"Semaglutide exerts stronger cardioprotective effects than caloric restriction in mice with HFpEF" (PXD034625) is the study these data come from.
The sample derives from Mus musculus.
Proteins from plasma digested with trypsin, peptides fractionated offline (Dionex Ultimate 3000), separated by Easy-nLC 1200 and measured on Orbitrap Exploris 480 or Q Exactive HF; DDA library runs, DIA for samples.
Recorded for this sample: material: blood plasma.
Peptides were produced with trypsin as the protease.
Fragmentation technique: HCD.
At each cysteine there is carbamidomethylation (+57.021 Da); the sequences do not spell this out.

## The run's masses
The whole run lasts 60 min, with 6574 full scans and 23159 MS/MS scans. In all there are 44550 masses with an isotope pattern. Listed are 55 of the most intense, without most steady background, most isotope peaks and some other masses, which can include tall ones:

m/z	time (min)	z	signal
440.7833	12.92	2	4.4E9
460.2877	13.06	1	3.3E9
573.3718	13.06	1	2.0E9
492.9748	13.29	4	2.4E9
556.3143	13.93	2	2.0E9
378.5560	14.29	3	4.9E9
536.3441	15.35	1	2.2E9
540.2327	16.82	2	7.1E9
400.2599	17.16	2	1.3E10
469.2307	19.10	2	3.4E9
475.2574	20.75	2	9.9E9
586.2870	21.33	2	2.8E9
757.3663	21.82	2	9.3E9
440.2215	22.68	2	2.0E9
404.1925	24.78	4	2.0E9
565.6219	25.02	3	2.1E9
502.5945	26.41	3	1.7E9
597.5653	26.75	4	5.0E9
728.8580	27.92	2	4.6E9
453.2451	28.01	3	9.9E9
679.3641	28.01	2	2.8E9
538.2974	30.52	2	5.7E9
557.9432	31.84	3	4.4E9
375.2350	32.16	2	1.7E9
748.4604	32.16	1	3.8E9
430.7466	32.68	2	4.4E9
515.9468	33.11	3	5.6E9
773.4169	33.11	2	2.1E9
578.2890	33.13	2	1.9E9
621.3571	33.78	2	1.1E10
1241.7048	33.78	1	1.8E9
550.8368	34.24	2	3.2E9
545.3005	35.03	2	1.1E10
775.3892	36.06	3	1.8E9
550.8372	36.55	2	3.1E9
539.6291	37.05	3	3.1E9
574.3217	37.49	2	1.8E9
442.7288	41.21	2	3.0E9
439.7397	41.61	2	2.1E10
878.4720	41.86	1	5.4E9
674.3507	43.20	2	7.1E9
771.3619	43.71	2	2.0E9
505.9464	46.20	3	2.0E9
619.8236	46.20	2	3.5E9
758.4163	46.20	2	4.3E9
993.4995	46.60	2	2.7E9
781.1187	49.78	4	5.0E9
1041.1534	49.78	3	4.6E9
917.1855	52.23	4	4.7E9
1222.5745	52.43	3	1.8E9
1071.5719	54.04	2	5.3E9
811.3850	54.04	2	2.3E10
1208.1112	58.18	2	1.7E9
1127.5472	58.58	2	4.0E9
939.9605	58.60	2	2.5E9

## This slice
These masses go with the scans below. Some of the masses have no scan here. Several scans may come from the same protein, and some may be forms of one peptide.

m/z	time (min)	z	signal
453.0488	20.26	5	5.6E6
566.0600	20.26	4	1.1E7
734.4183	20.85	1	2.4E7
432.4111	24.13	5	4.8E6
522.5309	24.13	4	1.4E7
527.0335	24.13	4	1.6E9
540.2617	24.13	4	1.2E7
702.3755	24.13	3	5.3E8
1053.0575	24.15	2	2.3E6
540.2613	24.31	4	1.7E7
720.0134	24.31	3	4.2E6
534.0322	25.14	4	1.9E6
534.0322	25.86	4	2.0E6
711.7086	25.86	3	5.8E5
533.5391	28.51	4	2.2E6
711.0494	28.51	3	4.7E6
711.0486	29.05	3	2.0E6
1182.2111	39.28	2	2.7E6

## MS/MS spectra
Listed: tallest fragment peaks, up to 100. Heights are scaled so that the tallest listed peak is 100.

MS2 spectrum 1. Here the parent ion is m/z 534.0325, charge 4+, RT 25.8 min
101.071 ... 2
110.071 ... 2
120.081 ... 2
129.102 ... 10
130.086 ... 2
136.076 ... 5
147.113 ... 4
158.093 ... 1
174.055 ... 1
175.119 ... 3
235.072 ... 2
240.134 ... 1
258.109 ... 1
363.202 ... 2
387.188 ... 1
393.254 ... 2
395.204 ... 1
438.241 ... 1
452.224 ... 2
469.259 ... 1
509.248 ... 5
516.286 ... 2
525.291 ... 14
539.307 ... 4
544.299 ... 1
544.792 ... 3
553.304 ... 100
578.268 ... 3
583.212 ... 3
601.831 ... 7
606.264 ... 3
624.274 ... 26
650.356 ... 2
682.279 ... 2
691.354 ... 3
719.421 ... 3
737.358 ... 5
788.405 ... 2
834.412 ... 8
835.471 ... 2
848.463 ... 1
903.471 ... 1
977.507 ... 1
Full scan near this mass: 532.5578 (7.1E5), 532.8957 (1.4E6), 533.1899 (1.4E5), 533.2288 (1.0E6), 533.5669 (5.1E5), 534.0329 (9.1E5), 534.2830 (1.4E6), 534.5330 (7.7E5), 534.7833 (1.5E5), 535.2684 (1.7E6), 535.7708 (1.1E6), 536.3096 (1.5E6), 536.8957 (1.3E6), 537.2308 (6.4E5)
Possible sequences:
1) KEEPPSLRPAPPPIS(+27.99)GGGYR - probable, 90%
Protein: Fibrinogen beta chain (Fgb, Q8K0E8)
Peak identities: [(175.119, "y1"), (395.204, "y3"), (452.224, "y4"), (509.248, "y5"), (624.274, "y6"), (737.358, "y7"), (834.412, "y8"), (387.188, "b3"), (469.259, "b8²⁺"), (553.304, "b10²⁺"), (601.831, "b11²⁺"), (650.356, "b12²⁺"), (158.093, "y1-NH3"), (606.264, "y6-H2O"), (240.134, "b2-H2O"), (544.299, "b10-H2O²⁺"), (544.792, "b10-NH3²⁺"), (363.202, "int(PAPP)"), (136.076, "imm Y")]

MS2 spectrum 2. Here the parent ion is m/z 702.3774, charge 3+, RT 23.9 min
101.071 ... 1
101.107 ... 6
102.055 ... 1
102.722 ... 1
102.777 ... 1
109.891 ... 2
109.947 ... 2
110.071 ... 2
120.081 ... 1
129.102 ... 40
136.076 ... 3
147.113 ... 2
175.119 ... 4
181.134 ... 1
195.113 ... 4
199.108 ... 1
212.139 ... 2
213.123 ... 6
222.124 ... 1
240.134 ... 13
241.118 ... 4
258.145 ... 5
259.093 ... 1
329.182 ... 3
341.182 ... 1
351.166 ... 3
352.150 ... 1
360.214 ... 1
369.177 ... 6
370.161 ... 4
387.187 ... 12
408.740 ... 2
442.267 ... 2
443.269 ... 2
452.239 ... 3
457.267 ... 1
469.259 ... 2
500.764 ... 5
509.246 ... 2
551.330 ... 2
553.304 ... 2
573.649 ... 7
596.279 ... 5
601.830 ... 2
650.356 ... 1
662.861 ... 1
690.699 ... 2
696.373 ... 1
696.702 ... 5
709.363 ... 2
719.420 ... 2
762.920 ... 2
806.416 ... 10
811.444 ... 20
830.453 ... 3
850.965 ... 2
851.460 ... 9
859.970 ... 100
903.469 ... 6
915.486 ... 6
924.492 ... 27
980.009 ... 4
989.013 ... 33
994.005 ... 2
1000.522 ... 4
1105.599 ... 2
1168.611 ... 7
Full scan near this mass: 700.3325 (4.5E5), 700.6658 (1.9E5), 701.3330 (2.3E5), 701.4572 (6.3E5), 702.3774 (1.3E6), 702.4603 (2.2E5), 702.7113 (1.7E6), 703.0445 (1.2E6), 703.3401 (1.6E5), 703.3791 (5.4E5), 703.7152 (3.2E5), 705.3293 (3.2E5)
Relative to scan 1, the neutral mass is about 27.99 Da lighter. Shared peaks include that scan's b3, b8²⁺, b10²⁺, b11²⁺, b12²⁺, y1 and y5. Moved by the same mass: scan 1's y6 to 596.279, y7 to 709.363, y8 to 806.416.
Possible sequences:
1) KEEPPSLRPAPPPISGGGYR - secure, 99%
Protein: Fibrinogen beta chain (Fgb, Q8K0E8)
Peak identities: [(175.119, "y1"), (509.246, "y5"), (596.279, "y6"), (709.363, "y7"), (806.416, "y8"), (903.469, "y9"), (452.239, "y9²⁺"), (1000.522, "y10"), (500.764, "y10²⁺"), (1168.611, "y12"), (662.861, "y13²⁺"), (762.920, "y15²⁺"), (811.444, "y16²⁺"), (859.970, "y17²⁺"), (573.649, "y17³⁺"), (924.492, "y18²⁺"), (989.013, "y19²⁺"), (258.145, "b2"), (387.187, "b3"), (469.259, "b8²⁺"), (1105.599, "b10"), (553.304, "b10²⁺"), (601.830, "b11²⁺"), (650.356, "b12²⁺"), (850.965, "y17-H2O²⁺"), (851.460, "y17-NH3²⁺"), (915.486, "y18-H2O²⁺"), (980.009, "y19-H2O²⁺"), (240.134, "b2-H2O"), (241.118, "b2-NH3"), (369.177, "b3-H2O"), (370.161, "b3-NH3"), (101.107, "a1"), (696.373, "prec-H2O³⁺"), (696.702, "prec-NH3³⁺"), (195.113, "int(PP)"), (259.093, "int(EE)"), (551.330, "int(PPSLR)"), (102.055, "imm E"), (136.076, "imm Y")]

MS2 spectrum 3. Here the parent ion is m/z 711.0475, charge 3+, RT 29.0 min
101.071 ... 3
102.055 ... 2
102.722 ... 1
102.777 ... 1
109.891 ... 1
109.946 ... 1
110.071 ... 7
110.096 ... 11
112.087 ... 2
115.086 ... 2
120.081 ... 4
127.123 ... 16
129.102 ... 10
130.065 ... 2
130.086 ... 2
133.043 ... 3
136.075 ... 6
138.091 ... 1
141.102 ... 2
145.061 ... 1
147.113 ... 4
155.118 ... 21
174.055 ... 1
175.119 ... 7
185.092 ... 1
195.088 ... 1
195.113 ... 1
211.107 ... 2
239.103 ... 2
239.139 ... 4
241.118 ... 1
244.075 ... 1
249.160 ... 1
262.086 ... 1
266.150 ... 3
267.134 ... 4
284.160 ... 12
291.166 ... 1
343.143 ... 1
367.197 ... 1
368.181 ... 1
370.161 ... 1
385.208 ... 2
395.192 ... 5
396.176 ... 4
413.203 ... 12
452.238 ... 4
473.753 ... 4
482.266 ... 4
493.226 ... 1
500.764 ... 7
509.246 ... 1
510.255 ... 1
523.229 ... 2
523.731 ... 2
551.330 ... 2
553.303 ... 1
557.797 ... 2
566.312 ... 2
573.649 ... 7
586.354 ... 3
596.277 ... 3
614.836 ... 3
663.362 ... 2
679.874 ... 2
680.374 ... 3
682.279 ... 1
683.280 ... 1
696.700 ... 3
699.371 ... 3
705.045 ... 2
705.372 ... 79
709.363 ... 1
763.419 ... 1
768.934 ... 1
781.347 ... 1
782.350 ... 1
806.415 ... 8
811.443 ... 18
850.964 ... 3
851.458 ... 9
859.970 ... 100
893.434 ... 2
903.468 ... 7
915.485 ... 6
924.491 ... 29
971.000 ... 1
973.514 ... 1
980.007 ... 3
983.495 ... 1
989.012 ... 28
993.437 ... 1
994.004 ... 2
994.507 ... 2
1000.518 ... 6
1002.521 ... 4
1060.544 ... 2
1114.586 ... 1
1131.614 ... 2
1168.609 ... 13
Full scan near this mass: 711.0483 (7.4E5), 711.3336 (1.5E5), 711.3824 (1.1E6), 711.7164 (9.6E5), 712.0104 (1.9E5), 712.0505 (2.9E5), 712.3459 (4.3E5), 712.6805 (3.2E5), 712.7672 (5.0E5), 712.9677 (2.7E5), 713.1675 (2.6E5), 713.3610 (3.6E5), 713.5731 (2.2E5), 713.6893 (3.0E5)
Compared with scan 2, this peptide measures about 26.01 Da heavier. Shared peaks include scan 2's y10, y10²⁺, y12, y16²⁺, y17²⁺, y17³⁺, y18²⁺ and y19²⁺. Shifted by that mass, divided by the ion's charge: scan 2's b2 to 284.160, b3 to 413.203, b8²⁺ to 482.266, b10 to 1131.614, b10²⁺ to 566.312.
Possible sequences:
1) (+26.02)-KEEPPSLRPAPPPISGGGYR - probable, 90%
Protein: Fibrinogen beta chain (Fgb, Q8K0E8)
Peak identities: [(175.119, "y1"), (509.246, "y5"), (596.277, "y6"), (709.363, "y7"), (806.415, "y8"), (903.468, "y9"), (452.238, "y9²⁺"), (1000.518, "y10"), (500.764, "y10²⁺"), (1168.609, "y12"), (811.443, "y16²⁺"), (859.970, "y17²⁺"), (573.649, "y17³⁺"), (924.491, "y18²⁺"), (989.012, "y19²⁺"), (155.118, "b1"), (284.160, "b2"), (413.203, "b3"), (510.255, "b4"), (482.266, "b8²⁺"), (1131.614, "b10"), (566.312, "b10²⁺"), (614.836, "b11²⁺"), (663.362, "b12²⁺"), (983.495, "y10-NH3"), (850.964, "y17-H2O²⁺"), (851.458, "y17-NH3²⁺"), (915.485, "y18-H2O²⁺"), (980.007, "y19-H2O²⁺"), (266.150, "b2-H2O"), (267.134, "b2-NH3"), (395.192, "b3-H2O"), (396.176, "b3-NH3"), (493.226, "b4-NH3"), (473.753, "b8-NH3²⁺"), (1114.586, "b10-NH3"), (557.797, "b10-NH3²⁺"), (127.123, "a1"), (385.208, "a3"), (705.045, "prec-H2O³⁺"), (705.372, "prec-NH3³⁺"), (145.061, "int(SG)"), (185.092, "int(PS)"), (195.113, "int(PP)"), (551.330, "int(PPSLR)"), (102.055, "imm E"), (112.087, "imm R-NH3"), (136.075, "imm Y")]

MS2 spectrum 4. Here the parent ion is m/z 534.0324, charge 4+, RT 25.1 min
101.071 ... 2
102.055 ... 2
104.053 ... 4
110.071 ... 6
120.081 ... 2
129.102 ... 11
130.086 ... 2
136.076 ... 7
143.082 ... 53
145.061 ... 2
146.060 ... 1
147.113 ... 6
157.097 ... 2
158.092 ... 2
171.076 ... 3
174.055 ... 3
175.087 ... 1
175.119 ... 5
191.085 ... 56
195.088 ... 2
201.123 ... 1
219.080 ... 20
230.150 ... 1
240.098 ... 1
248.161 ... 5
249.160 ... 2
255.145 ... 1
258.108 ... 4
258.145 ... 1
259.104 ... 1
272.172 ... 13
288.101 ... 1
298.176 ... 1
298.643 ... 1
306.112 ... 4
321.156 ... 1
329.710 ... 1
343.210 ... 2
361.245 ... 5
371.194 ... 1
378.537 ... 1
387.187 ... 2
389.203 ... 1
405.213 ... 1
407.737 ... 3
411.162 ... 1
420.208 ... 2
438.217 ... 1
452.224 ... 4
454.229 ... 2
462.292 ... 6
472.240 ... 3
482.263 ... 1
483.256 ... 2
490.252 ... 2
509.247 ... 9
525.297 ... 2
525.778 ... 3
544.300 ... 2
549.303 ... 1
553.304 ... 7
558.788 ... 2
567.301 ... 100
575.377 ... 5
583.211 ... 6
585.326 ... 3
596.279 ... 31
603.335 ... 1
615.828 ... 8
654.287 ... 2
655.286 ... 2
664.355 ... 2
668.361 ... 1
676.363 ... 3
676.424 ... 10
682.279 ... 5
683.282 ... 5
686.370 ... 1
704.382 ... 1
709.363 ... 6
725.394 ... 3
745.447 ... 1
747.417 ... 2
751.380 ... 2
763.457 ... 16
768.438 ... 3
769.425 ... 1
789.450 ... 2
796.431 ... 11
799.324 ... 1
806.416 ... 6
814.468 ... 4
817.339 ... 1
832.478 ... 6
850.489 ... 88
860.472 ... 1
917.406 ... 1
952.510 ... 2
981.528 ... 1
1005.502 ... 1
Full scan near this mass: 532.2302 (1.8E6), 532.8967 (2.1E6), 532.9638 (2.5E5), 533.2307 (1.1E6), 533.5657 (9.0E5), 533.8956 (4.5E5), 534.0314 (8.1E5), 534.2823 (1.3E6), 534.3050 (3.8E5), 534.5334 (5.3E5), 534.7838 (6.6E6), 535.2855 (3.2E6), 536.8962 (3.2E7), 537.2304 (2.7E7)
The same precursor as scan 1. A modification may sit on another residue here, which would move the fragments between the two sites. The peaks in common include scan 1's b3, y1, y4 and y5.
Possible sequences:
1) KEEPPS(+27.99)LRPAPPPISGGGYR - favoured, 80%
Protein: Fibrinogen beta chain (Fgb, Q8K0E8), if the peptide is right
Peak identities: [(175.119, "y1"), (452.224, "y4"), (509.247, "y5"), (596.279, "y6"), (298.643, "y6²⁺"), (709.363, "y7"), (806.416, "y8"), (258.145, "b2"), (387.187, "b3"), (483.256, "b8²⁺"), (567.301, "b10²⁺"), (378.537, "b10³⁺"), (615.828, "b11²⁺"), (664.355, "b12²⁺"), (769.425, "b14²⁺"), (158.092, "y1-NH3"), (321.156, "y2-NH3"), (558.788, "b10-NH3²⁺"), (230.150, "a2"), (259.104, "int(SGGG)"), (298.176, "int(PIS)"), (549.303, "int(PPPISG)"), (102.055, "imm E"), (136.076, "imm Y")]

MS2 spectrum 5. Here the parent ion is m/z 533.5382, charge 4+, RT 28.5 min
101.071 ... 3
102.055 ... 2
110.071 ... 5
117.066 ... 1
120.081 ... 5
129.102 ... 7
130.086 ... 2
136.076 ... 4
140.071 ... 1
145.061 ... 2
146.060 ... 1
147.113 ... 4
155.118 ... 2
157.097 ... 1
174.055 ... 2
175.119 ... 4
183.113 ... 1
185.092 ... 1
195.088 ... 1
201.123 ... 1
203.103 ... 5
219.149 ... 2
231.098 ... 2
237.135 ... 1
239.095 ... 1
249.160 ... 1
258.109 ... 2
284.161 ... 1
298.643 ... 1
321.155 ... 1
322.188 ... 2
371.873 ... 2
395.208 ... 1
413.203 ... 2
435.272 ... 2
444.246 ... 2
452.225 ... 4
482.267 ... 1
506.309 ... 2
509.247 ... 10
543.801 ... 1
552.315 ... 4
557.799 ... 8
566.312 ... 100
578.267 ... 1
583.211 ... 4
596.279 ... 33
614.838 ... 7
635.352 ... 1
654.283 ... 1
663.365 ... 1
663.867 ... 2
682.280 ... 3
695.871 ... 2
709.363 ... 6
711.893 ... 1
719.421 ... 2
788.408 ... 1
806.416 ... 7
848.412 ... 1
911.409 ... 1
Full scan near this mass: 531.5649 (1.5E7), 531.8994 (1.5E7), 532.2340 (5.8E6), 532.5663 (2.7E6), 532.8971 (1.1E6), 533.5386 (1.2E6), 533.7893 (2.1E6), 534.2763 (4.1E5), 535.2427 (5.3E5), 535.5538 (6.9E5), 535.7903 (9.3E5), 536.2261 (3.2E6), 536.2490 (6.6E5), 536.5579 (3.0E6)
Same neutral mass as scan 3, at another charge. Shared peaks include that scan's b10²⁺, b11²⁺, b12²⁺, y1, y5, y6, y7 and y8.
Possible sequences:
1) (+26.02)-KEEPPSLRPAPPPISGGGYR - favoured, 80%
Protein: Fibrinogen beta chain (Fgb, Q8K0E8), if the peptide is right
Peak identities: [(175.119, "y1"), (395.208, "y3"), (452.225, "y4"), (509.247, "y5"), (596.279, "y6"), (298.643, "y6²⁺"), (709.363, "y7"), (806.416, "y8"), (155.118, "b1"), (284.161, "b2"), (413.203, "b3"), (482.267, "b8²⁺"), (566.312, "b10²⁺"), (614.838, "b11²⁺"), (663.365, "b12²⁺"), (711.893, "b13²⁺"), (321.155, "y2-NH3"), (578.267, "y6-H2O"), (788.408, "y8-H2O"), (557.799, "b10-NH3²⁺"), (117.066, "int(SG-CO)"), (145.061, "int(SG)"), (157.097, "int(PS-CO)"), (183.113, "int(SL-H2O)"), (185.092, "int(PS)"), (201.123, "int(SL)"), (102.055, "imm E"), (136.076, "imm Y"), (663.867, "b12²⁺ 13C")]

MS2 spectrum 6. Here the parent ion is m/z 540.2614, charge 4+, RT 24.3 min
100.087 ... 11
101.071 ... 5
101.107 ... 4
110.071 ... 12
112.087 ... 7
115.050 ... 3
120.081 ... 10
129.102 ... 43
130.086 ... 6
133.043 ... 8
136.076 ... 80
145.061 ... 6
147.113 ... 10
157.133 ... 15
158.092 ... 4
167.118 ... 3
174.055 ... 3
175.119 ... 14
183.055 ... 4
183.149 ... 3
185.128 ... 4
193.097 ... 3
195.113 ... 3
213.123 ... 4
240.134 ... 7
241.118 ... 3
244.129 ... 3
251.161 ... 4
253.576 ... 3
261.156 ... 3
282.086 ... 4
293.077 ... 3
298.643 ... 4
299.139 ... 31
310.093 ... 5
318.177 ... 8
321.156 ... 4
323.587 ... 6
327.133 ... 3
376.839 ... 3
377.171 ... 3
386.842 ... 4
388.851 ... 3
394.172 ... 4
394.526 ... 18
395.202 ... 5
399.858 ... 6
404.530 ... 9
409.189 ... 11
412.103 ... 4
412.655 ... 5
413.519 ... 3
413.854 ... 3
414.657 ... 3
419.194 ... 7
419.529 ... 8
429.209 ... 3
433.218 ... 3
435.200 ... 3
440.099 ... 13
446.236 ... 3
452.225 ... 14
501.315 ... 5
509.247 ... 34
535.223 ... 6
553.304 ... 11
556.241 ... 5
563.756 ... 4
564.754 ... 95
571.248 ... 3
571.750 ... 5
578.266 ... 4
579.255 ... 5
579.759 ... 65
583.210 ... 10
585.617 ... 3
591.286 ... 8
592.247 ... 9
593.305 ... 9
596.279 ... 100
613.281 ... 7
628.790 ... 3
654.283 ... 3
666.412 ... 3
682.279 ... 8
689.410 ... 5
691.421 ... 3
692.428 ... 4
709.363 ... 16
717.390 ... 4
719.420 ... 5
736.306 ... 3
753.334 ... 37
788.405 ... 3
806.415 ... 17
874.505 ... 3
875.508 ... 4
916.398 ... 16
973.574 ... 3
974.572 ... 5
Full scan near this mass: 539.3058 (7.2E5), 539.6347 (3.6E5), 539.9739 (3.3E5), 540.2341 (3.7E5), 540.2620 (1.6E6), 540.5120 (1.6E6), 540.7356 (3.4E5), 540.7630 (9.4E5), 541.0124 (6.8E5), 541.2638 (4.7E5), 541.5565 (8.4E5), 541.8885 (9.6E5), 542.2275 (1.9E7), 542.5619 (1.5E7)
Compared with scan 2, this peptide measures about 52.91 Da heavier. Recurring here: that scan's y1, y5, y6, y7 and y8. Shifted by that mass, divided by the ion's charge: scan 2's b3 to 440.099, b10²⁺ to 579.759.
Possible sequences:
1) KEEPPSLRPAPPPISGGGYR plus an iron(III) ion in place of three protons (+52.911 Da), site not determined - probable, 90%
Protein: Fibrinogen beta chain (Fgb, Q8K0E8)
Peak identities: [(175.119, "y1"), (395.202, "y3"), (452.225, "y4"), (509.247, "y5"), (596.279, "y6"), (298.643, "y6²⁺"), (709.363, "y7"), (806.415, "y8"), (440.099, "b3"), (579.759, "b10²⁺"), (386.842, "b10³⁺"), (419.194, "b11³⁺"), (158.092, "y1-NH3"), (321.156, "y2-NH3"), (435.200, "y4-NH3"), (578.266, "y6-H2O"), (579.255, "y6-NH3"), (788.405, "y8-H2O"), (240.134, "b2-H2O"), (241.118, "b2-NH3"), (571.248, "b10-NH3²⁺"), (101.107, "a1"), (412.103, "a3"), (115.050, "int(GG)"), (145.061, "int(SG)"), (167.118, "int(PP-CO)"), (195.113, "int(PP)"), (112.087, "imm R-NH3"), (136.076, "imm Y"), (419.529, "b11³⁺ 13C")]

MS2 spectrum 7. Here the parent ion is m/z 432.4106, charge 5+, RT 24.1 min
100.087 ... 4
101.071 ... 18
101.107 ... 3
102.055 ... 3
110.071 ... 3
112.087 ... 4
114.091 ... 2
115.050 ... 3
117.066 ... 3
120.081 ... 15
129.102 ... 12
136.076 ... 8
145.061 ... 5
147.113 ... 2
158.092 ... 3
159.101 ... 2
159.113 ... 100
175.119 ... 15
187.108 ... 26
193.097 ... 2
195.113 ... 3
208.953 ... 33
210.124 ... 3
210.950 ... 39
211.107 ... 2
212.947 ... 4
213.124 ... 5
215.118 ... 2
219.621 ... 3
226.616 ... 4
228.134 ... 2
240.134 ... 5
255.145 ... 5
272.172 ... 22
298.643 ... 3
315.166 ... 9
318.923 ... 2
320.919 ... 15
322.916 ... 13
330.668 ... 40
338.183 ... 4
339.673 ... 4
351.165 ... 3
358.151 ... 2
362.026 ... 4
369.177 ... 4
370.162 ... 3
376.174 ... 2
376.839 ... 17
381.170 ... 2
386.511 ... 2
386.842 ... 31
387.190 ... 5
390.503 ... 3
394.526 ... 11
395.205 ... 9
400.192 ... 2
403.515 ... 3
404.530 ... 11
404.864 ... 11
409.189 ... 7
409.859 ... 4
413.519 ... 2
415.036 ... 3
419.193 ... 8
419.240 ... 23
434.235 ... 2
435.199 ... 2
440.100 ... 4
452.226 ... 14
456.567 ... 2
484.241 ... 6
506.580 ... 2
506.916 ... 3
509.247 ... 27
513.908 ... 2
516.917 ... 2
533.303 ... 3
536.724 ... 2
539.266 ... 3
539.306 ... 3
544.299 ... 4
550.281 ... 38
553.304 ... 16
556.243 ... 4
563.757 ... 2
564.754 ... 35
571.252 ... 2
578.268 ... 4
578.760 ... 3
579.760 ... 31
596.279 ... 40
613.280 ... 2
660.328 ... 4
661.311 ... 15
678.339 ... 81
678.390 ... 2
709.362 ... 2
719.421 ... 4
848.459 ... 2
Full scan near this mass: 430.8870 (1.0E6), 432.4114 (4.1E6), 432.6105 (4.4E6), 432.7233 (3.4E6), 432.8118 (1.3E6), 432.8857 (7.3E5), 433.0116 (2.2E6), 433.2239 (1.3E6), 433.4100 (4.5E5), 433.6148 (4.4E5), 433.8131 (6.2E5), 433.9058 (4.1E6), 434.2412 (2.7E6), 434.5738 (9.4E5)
The same neutral mass as scan 6, at another charge and at about the same time. Recurring here: scan 6's b11³⁺, y1, y3, y4, y5, y6, y6²⁺ and y7.
Possible sequences:
1) KEEPPSLRPAPPPISGGGYR plus an iron(III) ion in place of three protons (+52.911 Da), site not determined - probable, 90%
Protein: Fibrinogen beta chain (Fgb, Q8K0E8)
Peak identities: [(175.119, "y1"), (338.183, "y2"), (395.205, "y3"), (452.226, "y4"), (226.616, "y4²⁺"), (509.247, "y5"), (596.279, "y6"), (298.643, "y6²⁺"), (709.362, "y7"), (440.100, "b3"), (579.760, "b10²⁺"), (386.842, "b10³⁺"), (419.193, "b11³⁺"), (158.092, "y1-NH3"), (435.199, "y4-NH3"), (578.268, "y6-H2O"), (240.134, "b2-H2O"), (571.252, "b10-NH3²⁺"), (101.107, "a1"), (315.166, "int(ISGG)"), (102.055, "imm E"), (112.087, "imm R-NH3"), (136.076, "imm Y")]

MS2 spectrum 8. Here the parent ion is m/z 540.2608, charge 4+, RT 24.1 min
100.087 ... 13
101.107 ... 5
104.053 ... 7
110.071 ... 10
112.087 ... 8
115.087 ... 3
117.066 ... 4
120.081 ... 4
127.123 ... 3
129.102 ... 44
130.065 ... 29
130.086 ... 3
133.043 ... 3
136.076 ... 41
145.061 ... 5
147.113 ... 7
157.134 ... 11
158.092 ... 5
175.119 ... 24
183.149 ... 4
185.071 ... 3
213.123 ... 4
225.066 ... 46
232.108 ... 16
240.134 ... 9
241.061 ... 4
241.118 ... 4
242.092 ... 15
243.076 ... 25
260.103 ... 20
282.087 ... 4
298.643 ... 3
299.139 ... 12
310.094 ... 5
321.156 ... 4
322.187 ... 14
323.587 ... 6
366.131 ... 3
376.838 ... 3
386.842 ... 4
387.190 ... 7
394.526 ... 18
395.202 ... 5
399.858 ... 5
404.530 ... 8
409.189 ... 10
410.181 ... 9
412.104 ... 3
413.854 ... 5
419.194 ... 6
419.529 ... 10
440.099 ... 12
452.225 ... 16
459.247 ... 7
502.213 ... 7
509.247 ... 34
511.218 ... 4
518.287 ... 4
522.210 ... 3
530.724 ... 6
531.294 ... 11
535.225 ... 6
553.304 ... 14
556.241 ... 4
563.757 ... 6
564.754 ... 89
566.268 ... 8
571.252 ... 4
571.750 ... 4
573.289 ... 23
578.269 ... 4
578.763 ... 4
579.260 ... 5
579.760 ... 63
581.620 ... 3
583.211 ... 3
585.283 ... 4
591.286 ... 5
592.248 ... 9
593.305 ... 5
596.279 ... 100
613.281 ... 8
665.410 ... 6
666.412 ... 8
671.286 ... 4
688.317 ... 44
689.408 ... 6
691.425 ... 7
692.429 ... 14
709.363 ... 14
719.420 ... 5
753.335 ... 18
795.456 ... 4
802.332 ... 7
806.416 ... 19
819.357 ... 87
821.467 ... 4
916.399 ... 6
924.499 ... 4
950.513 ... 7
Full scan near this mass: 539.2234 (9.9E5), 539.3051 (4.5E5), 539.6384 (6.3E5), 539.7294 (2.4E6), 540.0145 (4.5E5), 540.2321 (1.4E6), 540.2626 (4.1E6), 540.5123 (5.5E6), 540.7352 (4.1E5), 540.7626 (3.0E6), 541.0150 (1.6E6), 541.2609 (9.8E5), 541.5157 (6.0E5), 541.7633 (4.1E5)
Same precursor as scan 6 and at about the same time. A modification may sit on another residue here, which would move the fragments between the two sites. Recurring here: that scan's y1, y3, y4, y5, y6, y6²⁺, y7 and y8.
Possible sequences:
1) KEEPPSLRPAPPPISGGGYR with an iron(III) ion in place of three protons (+52.911 Da); the site is not settled - probable, 90%
Protein: Fibrinogen beta chain (Fgb, Q8K0E8)
Peak identities: [(175.119, "y1"), (395.202, "y3"), (452.225, "y4"), (509.247, "y5"), (596.279, "y6"), (298.643, "y6²⁺"), (709.363, "y7"), (806.416, "y8"), (924.499, "y18²⁺"), (440.099, "b3"), (579.760, "b10²⁺"), (386.842, "b10³⁺"), (419.194, "b11³⁺"), (158.092, "y1-NH3"), (321.156, "y2-NH3"), (578.269, "y6-H2O"), (571.252, "b10-NH3²⁺"), (101.107, "a1"), (412.104, "a3"), (112.087, "imm R-NH3"), (136.076, "imm Y"), (571.750, "b10-NH3²⁺ 13C")]

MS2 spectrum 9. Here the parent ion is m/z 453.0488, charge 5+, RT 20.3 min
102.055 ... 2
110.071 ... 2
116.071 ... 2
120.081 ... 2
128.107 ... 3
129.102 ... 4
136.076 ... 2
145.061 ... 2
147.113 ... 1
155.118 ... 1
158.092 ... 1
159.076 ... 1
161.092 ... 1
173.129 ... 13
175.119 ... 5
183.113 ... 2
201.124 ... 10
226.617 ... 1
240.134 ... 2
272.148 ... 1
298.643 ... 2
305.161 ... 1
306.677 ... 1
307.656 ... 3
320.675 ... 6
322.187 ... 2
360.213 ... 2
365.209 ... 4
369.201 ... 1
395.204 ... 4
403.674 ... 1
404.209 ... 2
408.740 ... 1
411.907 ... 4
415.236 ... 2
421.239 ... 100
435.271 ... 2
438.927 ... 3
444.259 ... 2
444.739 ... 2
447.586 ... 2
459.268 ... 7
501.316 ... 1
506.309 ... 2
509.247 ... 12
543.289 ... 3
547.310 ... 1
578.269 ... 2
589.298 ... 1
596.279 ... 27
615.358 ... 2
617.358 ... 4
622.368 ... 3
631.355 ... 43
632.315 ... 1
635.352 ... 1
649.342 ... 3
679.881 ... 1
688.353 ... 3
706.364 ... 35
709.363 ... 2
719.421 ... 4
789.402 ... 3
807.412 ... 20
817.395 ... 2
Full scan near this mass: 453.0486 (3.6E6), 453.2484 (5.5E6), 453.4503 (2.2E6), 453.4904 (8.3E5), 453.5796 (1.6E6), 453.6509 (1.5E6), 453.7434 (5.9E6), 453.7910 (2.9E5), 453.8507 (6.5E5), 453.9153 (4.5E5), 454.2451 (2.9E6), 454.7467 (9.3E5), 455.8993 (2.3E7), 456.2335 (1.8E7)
Compared with scan 2, this peptide measures about 156.10 Da heavier. The peaks in common include scan 2's y1, y5, y6 and y7. Moved by the same mass, divided by the ion's charge: that scan's b3 to 543.289 (b4 here), b8²⁺ to 547.310 (b9²⁺ here), b10²⁺ to 631.355 (b11²⁺ here), b11²⁺ to 679.881 (b12²⁺ here).
Possible sequences:
1) RKEEPPSLRPAPPPISGGGYR - secure, 99%
Protein: Fibrinogen beta chain (Fgb, Q8K0E8)
Peak identities: [(175.119, "y1"), (395.204, "y3"), (226.617, "y4²⁺"), (509.247, "y5"), (596.279, "y6"), (298.643, "y6²⁺"), (709.363, "y7"), (543.289, "b4"), (272.148, "b4²⁺"), (320.675, "b5²⁺"), (369.201, "b6²⁺"), (547.310, "b9²⁺"), (365.209, "b9³⁺"), (631.355, "b11²⁺"), (421.239, "b11³⁺"), (679.881, "b12²⁺"), (158.092, "y1-NH3"), (578.269, "y6-H2O"), (145.061, "int(SG)"), (173.129, "int(SL-CO)"), (183.113, "int(SL-H2O)"), (201.124, "int(SL)"), (622.368, "int(PSLRPA)"), (102.055, "imm E"), (136.076, "imm Y")]

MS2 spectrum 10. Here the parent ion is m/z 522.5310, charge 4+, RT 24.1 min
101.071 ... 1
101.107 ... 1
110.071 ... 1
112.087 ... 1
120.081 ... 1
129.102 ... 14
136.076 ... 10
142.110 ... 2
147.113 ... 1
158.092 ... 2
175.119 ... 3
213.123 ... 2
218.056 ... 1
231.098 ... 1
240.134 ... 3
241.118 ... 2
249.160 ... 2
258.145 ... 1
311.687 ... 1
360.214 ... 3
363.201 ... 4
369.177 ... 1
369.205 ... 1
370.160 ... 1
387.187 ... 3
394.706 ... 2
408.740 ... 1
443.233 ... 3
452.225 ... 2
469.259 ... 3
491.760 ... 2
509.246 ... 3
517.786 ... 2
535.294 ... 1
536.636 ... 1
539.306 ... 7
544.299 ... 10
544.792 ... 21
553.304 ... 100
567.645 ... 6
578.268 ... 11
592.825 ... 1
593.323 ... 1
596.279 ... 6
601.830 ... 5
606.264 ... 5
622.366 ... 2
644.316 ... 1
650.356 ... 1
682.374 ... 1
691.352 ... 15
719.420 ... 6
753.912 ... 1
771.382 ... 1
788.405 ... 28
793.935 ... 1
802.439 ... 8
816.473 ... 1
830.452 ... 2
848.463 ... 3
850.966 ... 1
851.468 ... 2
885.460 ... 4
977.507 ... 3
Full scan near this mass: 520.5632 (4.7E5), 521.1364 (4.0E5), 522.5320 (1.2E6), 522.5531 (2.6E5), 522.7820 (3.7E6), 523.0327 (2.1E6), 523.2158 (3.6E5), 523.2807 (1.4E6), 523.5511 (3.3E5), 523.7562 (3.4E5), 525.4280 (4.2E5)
Compared with scan 2, the neutral mass is about 18.02 Da lighter. Shared peaks include scan 2's b2, b3, b8²⁺, b10²⁺, b11²⁺, b12²⁺, y1 and y5. Shifted by that mass, divided by the ion's charge: scan 2's y6 to 578.268, y7 to 691.352, y8 to 788.405, y9 to 885.460, y9²⁺ to 443.233.
Possible sequences:
1) KEEPPSLRPAPPPIS(-18.01)GGGYR - favoured, 80%
Protein: Fibrinogen beta chain (Fgb, Q8K0E8), if the peptide is right
Peak identities: [(175.119, "y1"), (452.225, "y4"), (509.246, "y5"), (578.268, "y6"), (691.352, "y7"), (788.405, "y8"), (394.706, "y8²⁺"), (885.460, "y9"), (443.233, "y9²⁺"), (491.760, "y10²⁺"), (753.912, "y15²⁺"), (802.439, "y16²⁺"), (535.294, "y16³⁺"), (850.966, "y17²⁺"), (567.645, "y17³⁺"), (258.145, "b2"), (387.187, "b3"), (469.259, "b8²⁺"), (517.786, "b9²⁺"), (553.304, "b10²⁺"), (369.205, "b10³⁺"), (601.830, "b11²⁺"), (650.356, "b12²⁺"), (158.092, "y1-NH3"), (771.382, "y8-NH3"), (240.134, "b2-H2O"), (241.118, "b2-NH3"), (369.177, "b3-H2O"), (370.160, "b3-NH3"), (544.299, "b10-H2O²⁺"), (544.792, "b10-NH3²⁺"), (592.825, "b11-H2O²⁺"), (593.323, "b11-NH3²⁺"), (101.107, "a1"), (363.201, "int(PAPP)"), (622.366, "int(PSLRPA)"), (112.087, "imm R-NH3"), (136.076, "imm Y"), (851.468, "y17²⁺ 13C")]

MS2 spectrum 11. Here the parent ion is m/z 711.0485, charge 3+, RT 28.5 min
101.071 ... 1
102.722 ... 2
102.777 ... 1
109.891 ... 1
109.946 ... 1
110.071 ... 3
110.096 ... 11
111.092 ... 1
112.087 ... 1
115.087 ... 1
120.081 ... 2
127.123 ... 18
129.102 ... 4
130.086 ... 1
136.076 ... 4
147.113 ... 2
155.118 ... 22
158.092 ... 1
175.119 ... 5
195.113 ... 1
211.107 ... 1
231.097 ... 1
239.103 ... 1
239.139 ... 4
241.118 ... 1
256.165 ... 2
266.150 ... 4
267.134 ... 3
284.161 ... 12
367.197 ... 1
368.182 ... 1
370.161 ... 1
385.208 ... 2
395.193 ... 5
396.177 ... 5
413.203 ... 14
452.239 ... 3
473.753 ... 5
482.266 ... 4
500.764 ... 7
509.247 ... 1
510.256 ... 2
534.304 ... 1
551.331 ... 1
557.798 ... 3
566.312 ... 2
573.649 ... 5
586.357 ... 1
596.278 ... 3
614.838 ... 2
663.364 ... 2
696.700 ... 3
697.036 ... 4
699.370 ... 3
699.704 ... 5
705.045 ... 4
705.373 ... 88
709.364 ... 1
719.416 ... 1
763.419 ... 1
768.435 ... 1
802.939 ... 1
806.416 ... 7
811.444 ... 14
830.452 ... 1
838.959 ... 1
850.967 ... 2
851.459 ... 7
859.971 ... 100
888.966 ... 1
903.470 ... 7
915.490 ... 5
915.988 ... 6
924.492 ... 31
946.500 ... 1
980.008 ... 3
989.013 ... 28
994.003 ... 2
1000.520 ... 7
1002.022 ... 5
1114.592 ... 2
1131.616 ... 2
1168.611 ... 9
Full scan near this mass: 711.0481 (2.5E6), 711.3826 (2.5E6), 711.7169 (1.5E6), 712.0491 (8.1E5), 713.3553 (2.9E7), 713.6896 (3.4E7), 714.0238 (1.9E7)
The same precursor as scan 3. Recurring here: that scan's y10, y10²⁺, y12, y16²⁺, y17²⁺, y17³⁺, y18²⁺ and y19²⁺.
Possible sequences:
1) (+26.02)-KEEPPSLRPAPPPISGGGYR - probable, 90%
Protein: Fibrinogen beta chain (Fgb, Q8K0E8)
Peak identities: [(175.119, "y1"), (509.247, "y5"), (596.278, "y6"), (709.364, "y7"), (806.416, "y8"), (903.470, "y9"), (452.239, "y9²⁺"), (1000.520, "y10"), (500.764, "y10²⁺"), (1168.611, "y12"), (811.444, "y16²⁺"), (859.971, "y17²⁺"), (573.649, "y17³⁺"), (924.492, "y18²⁺"), (989.013, "y19²⁺"), (155.118, "b1"), (284.161, "b2"), (413.203, "b3"), (510.256, "b4"), (482.266, "b8²⁺"), (1131.616, "b10"), (566.312, "b10²⁺"), (614.838, "b11²⁺"), (663.364, "b12²⁺"), (768.435, "b14²⁺"), (158.092, "y1-NH3"), (850.967, "y17-H2O²⁺"), (851.459, "y17-NH3²⁺"), (915.490, "y18-H2O²⁺"), (980.008, "y19-H2O²⁺"), (266.150, "b2-H2O"), (267.134, "b2-NH3"), (395.193, "b3-H2O"), (396.177, "b3-NH3"), (946.500, "b8-NH3"), (473.753, "b8-NH3²⁺"), (1114.592, "b10-NH3"), (557.798, "b10-NH3²⁺"), (802.939, "b15-H2O²⁺"), (888.966, "b18-NH3²⁺"), (127.123, "a1"), (256.165, "a2"), (385.208, "a3"), (705.045, "prec-H2O³⁺"), (705.373, "prec-NH3³⁺"), (195.113, "int(PP)"), (551.331, "int(PPSLR)"), (112.087, "imm R-NH3"), (136.076, "imm Y"), (915.988, "y18-H2O²⁺ 13C")]

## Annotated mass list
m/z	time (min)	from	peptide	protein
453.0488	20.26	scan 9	RKEEPPSLRPAPPPISGGGYR	Fgb
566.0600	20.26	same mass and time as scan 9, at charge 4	RKEEPPSLRPAPPPISGGGYR	Fgb
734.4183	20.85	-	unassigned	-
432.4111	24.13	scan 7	KEEPPSLRPAPPPISGGGYR with an iron(III) ion in place of three protons (+52.911 Da); the site is not settled	Fgb
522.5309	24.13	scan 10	KEEPPSLRPAPPPIS(-18.01)GGGYR (uncertain)	Fgb, if the peptide is right
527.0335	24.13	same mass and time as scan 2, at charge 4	KEEPPSLRPAPPPISGGGYR	Fgb
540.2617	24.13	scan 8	KEEPPSLRPAPPPISGGGYR, carrying an iron(III) ion in place of three protons (+52.911 Da) at an undetermined site	Fgb
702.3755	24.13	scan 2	KEEPPSLRPAPPPISGGGYR	Fgb
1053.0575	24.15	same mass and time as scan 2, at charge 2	KEEPPSLRPAPPPISGGGYR	Fgb
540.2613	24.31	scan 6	KEEPPSLRPAPPPISGGGYR with an iron(III) ion in place of three protons (+52.911 Da) (unlocalised)	Fgb
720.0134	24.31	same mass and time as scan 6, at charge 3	KEEPPSLRPAPPPISGGGYR + an iron(III) ion in place of three protons (+52.911 Da) (site open)	Fgb
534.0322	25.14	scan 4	KEEPPS(+27.99)LRPAPPPISGGGYR (uncertain)	Fgb, if the peptide is right
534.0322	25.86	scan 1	KEEPPSLRPAPPPIS(+27.99)GGGYR	Fgb
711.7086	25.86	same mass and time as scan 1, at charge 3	KEEPPSLRPAPPPIS(+27.99)GGGYR	Fgb
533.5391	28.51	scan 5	(+26.02)-KEEPPSLRPAPPPISGGGYR (uncertain)	Fgb, if the peptide is right
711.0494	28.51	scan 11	(+26.02)-KEEPPSLRPAPPPISGGGYR	Fgb
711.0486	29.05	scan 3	(+26.02)-KEEPPSLRPAPPPISGGGYR	Fgb
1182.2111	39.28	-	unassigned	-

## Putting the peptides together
- Scans 1, 2, 3, 6, 7, 8, 9 and 11: 2 peptides of Fibrinogen beta chain (Fgb, Q8K0E8). These scans cover residues 42-62 of its 481 residues. Scans 4, 5 and 10 may belong here too.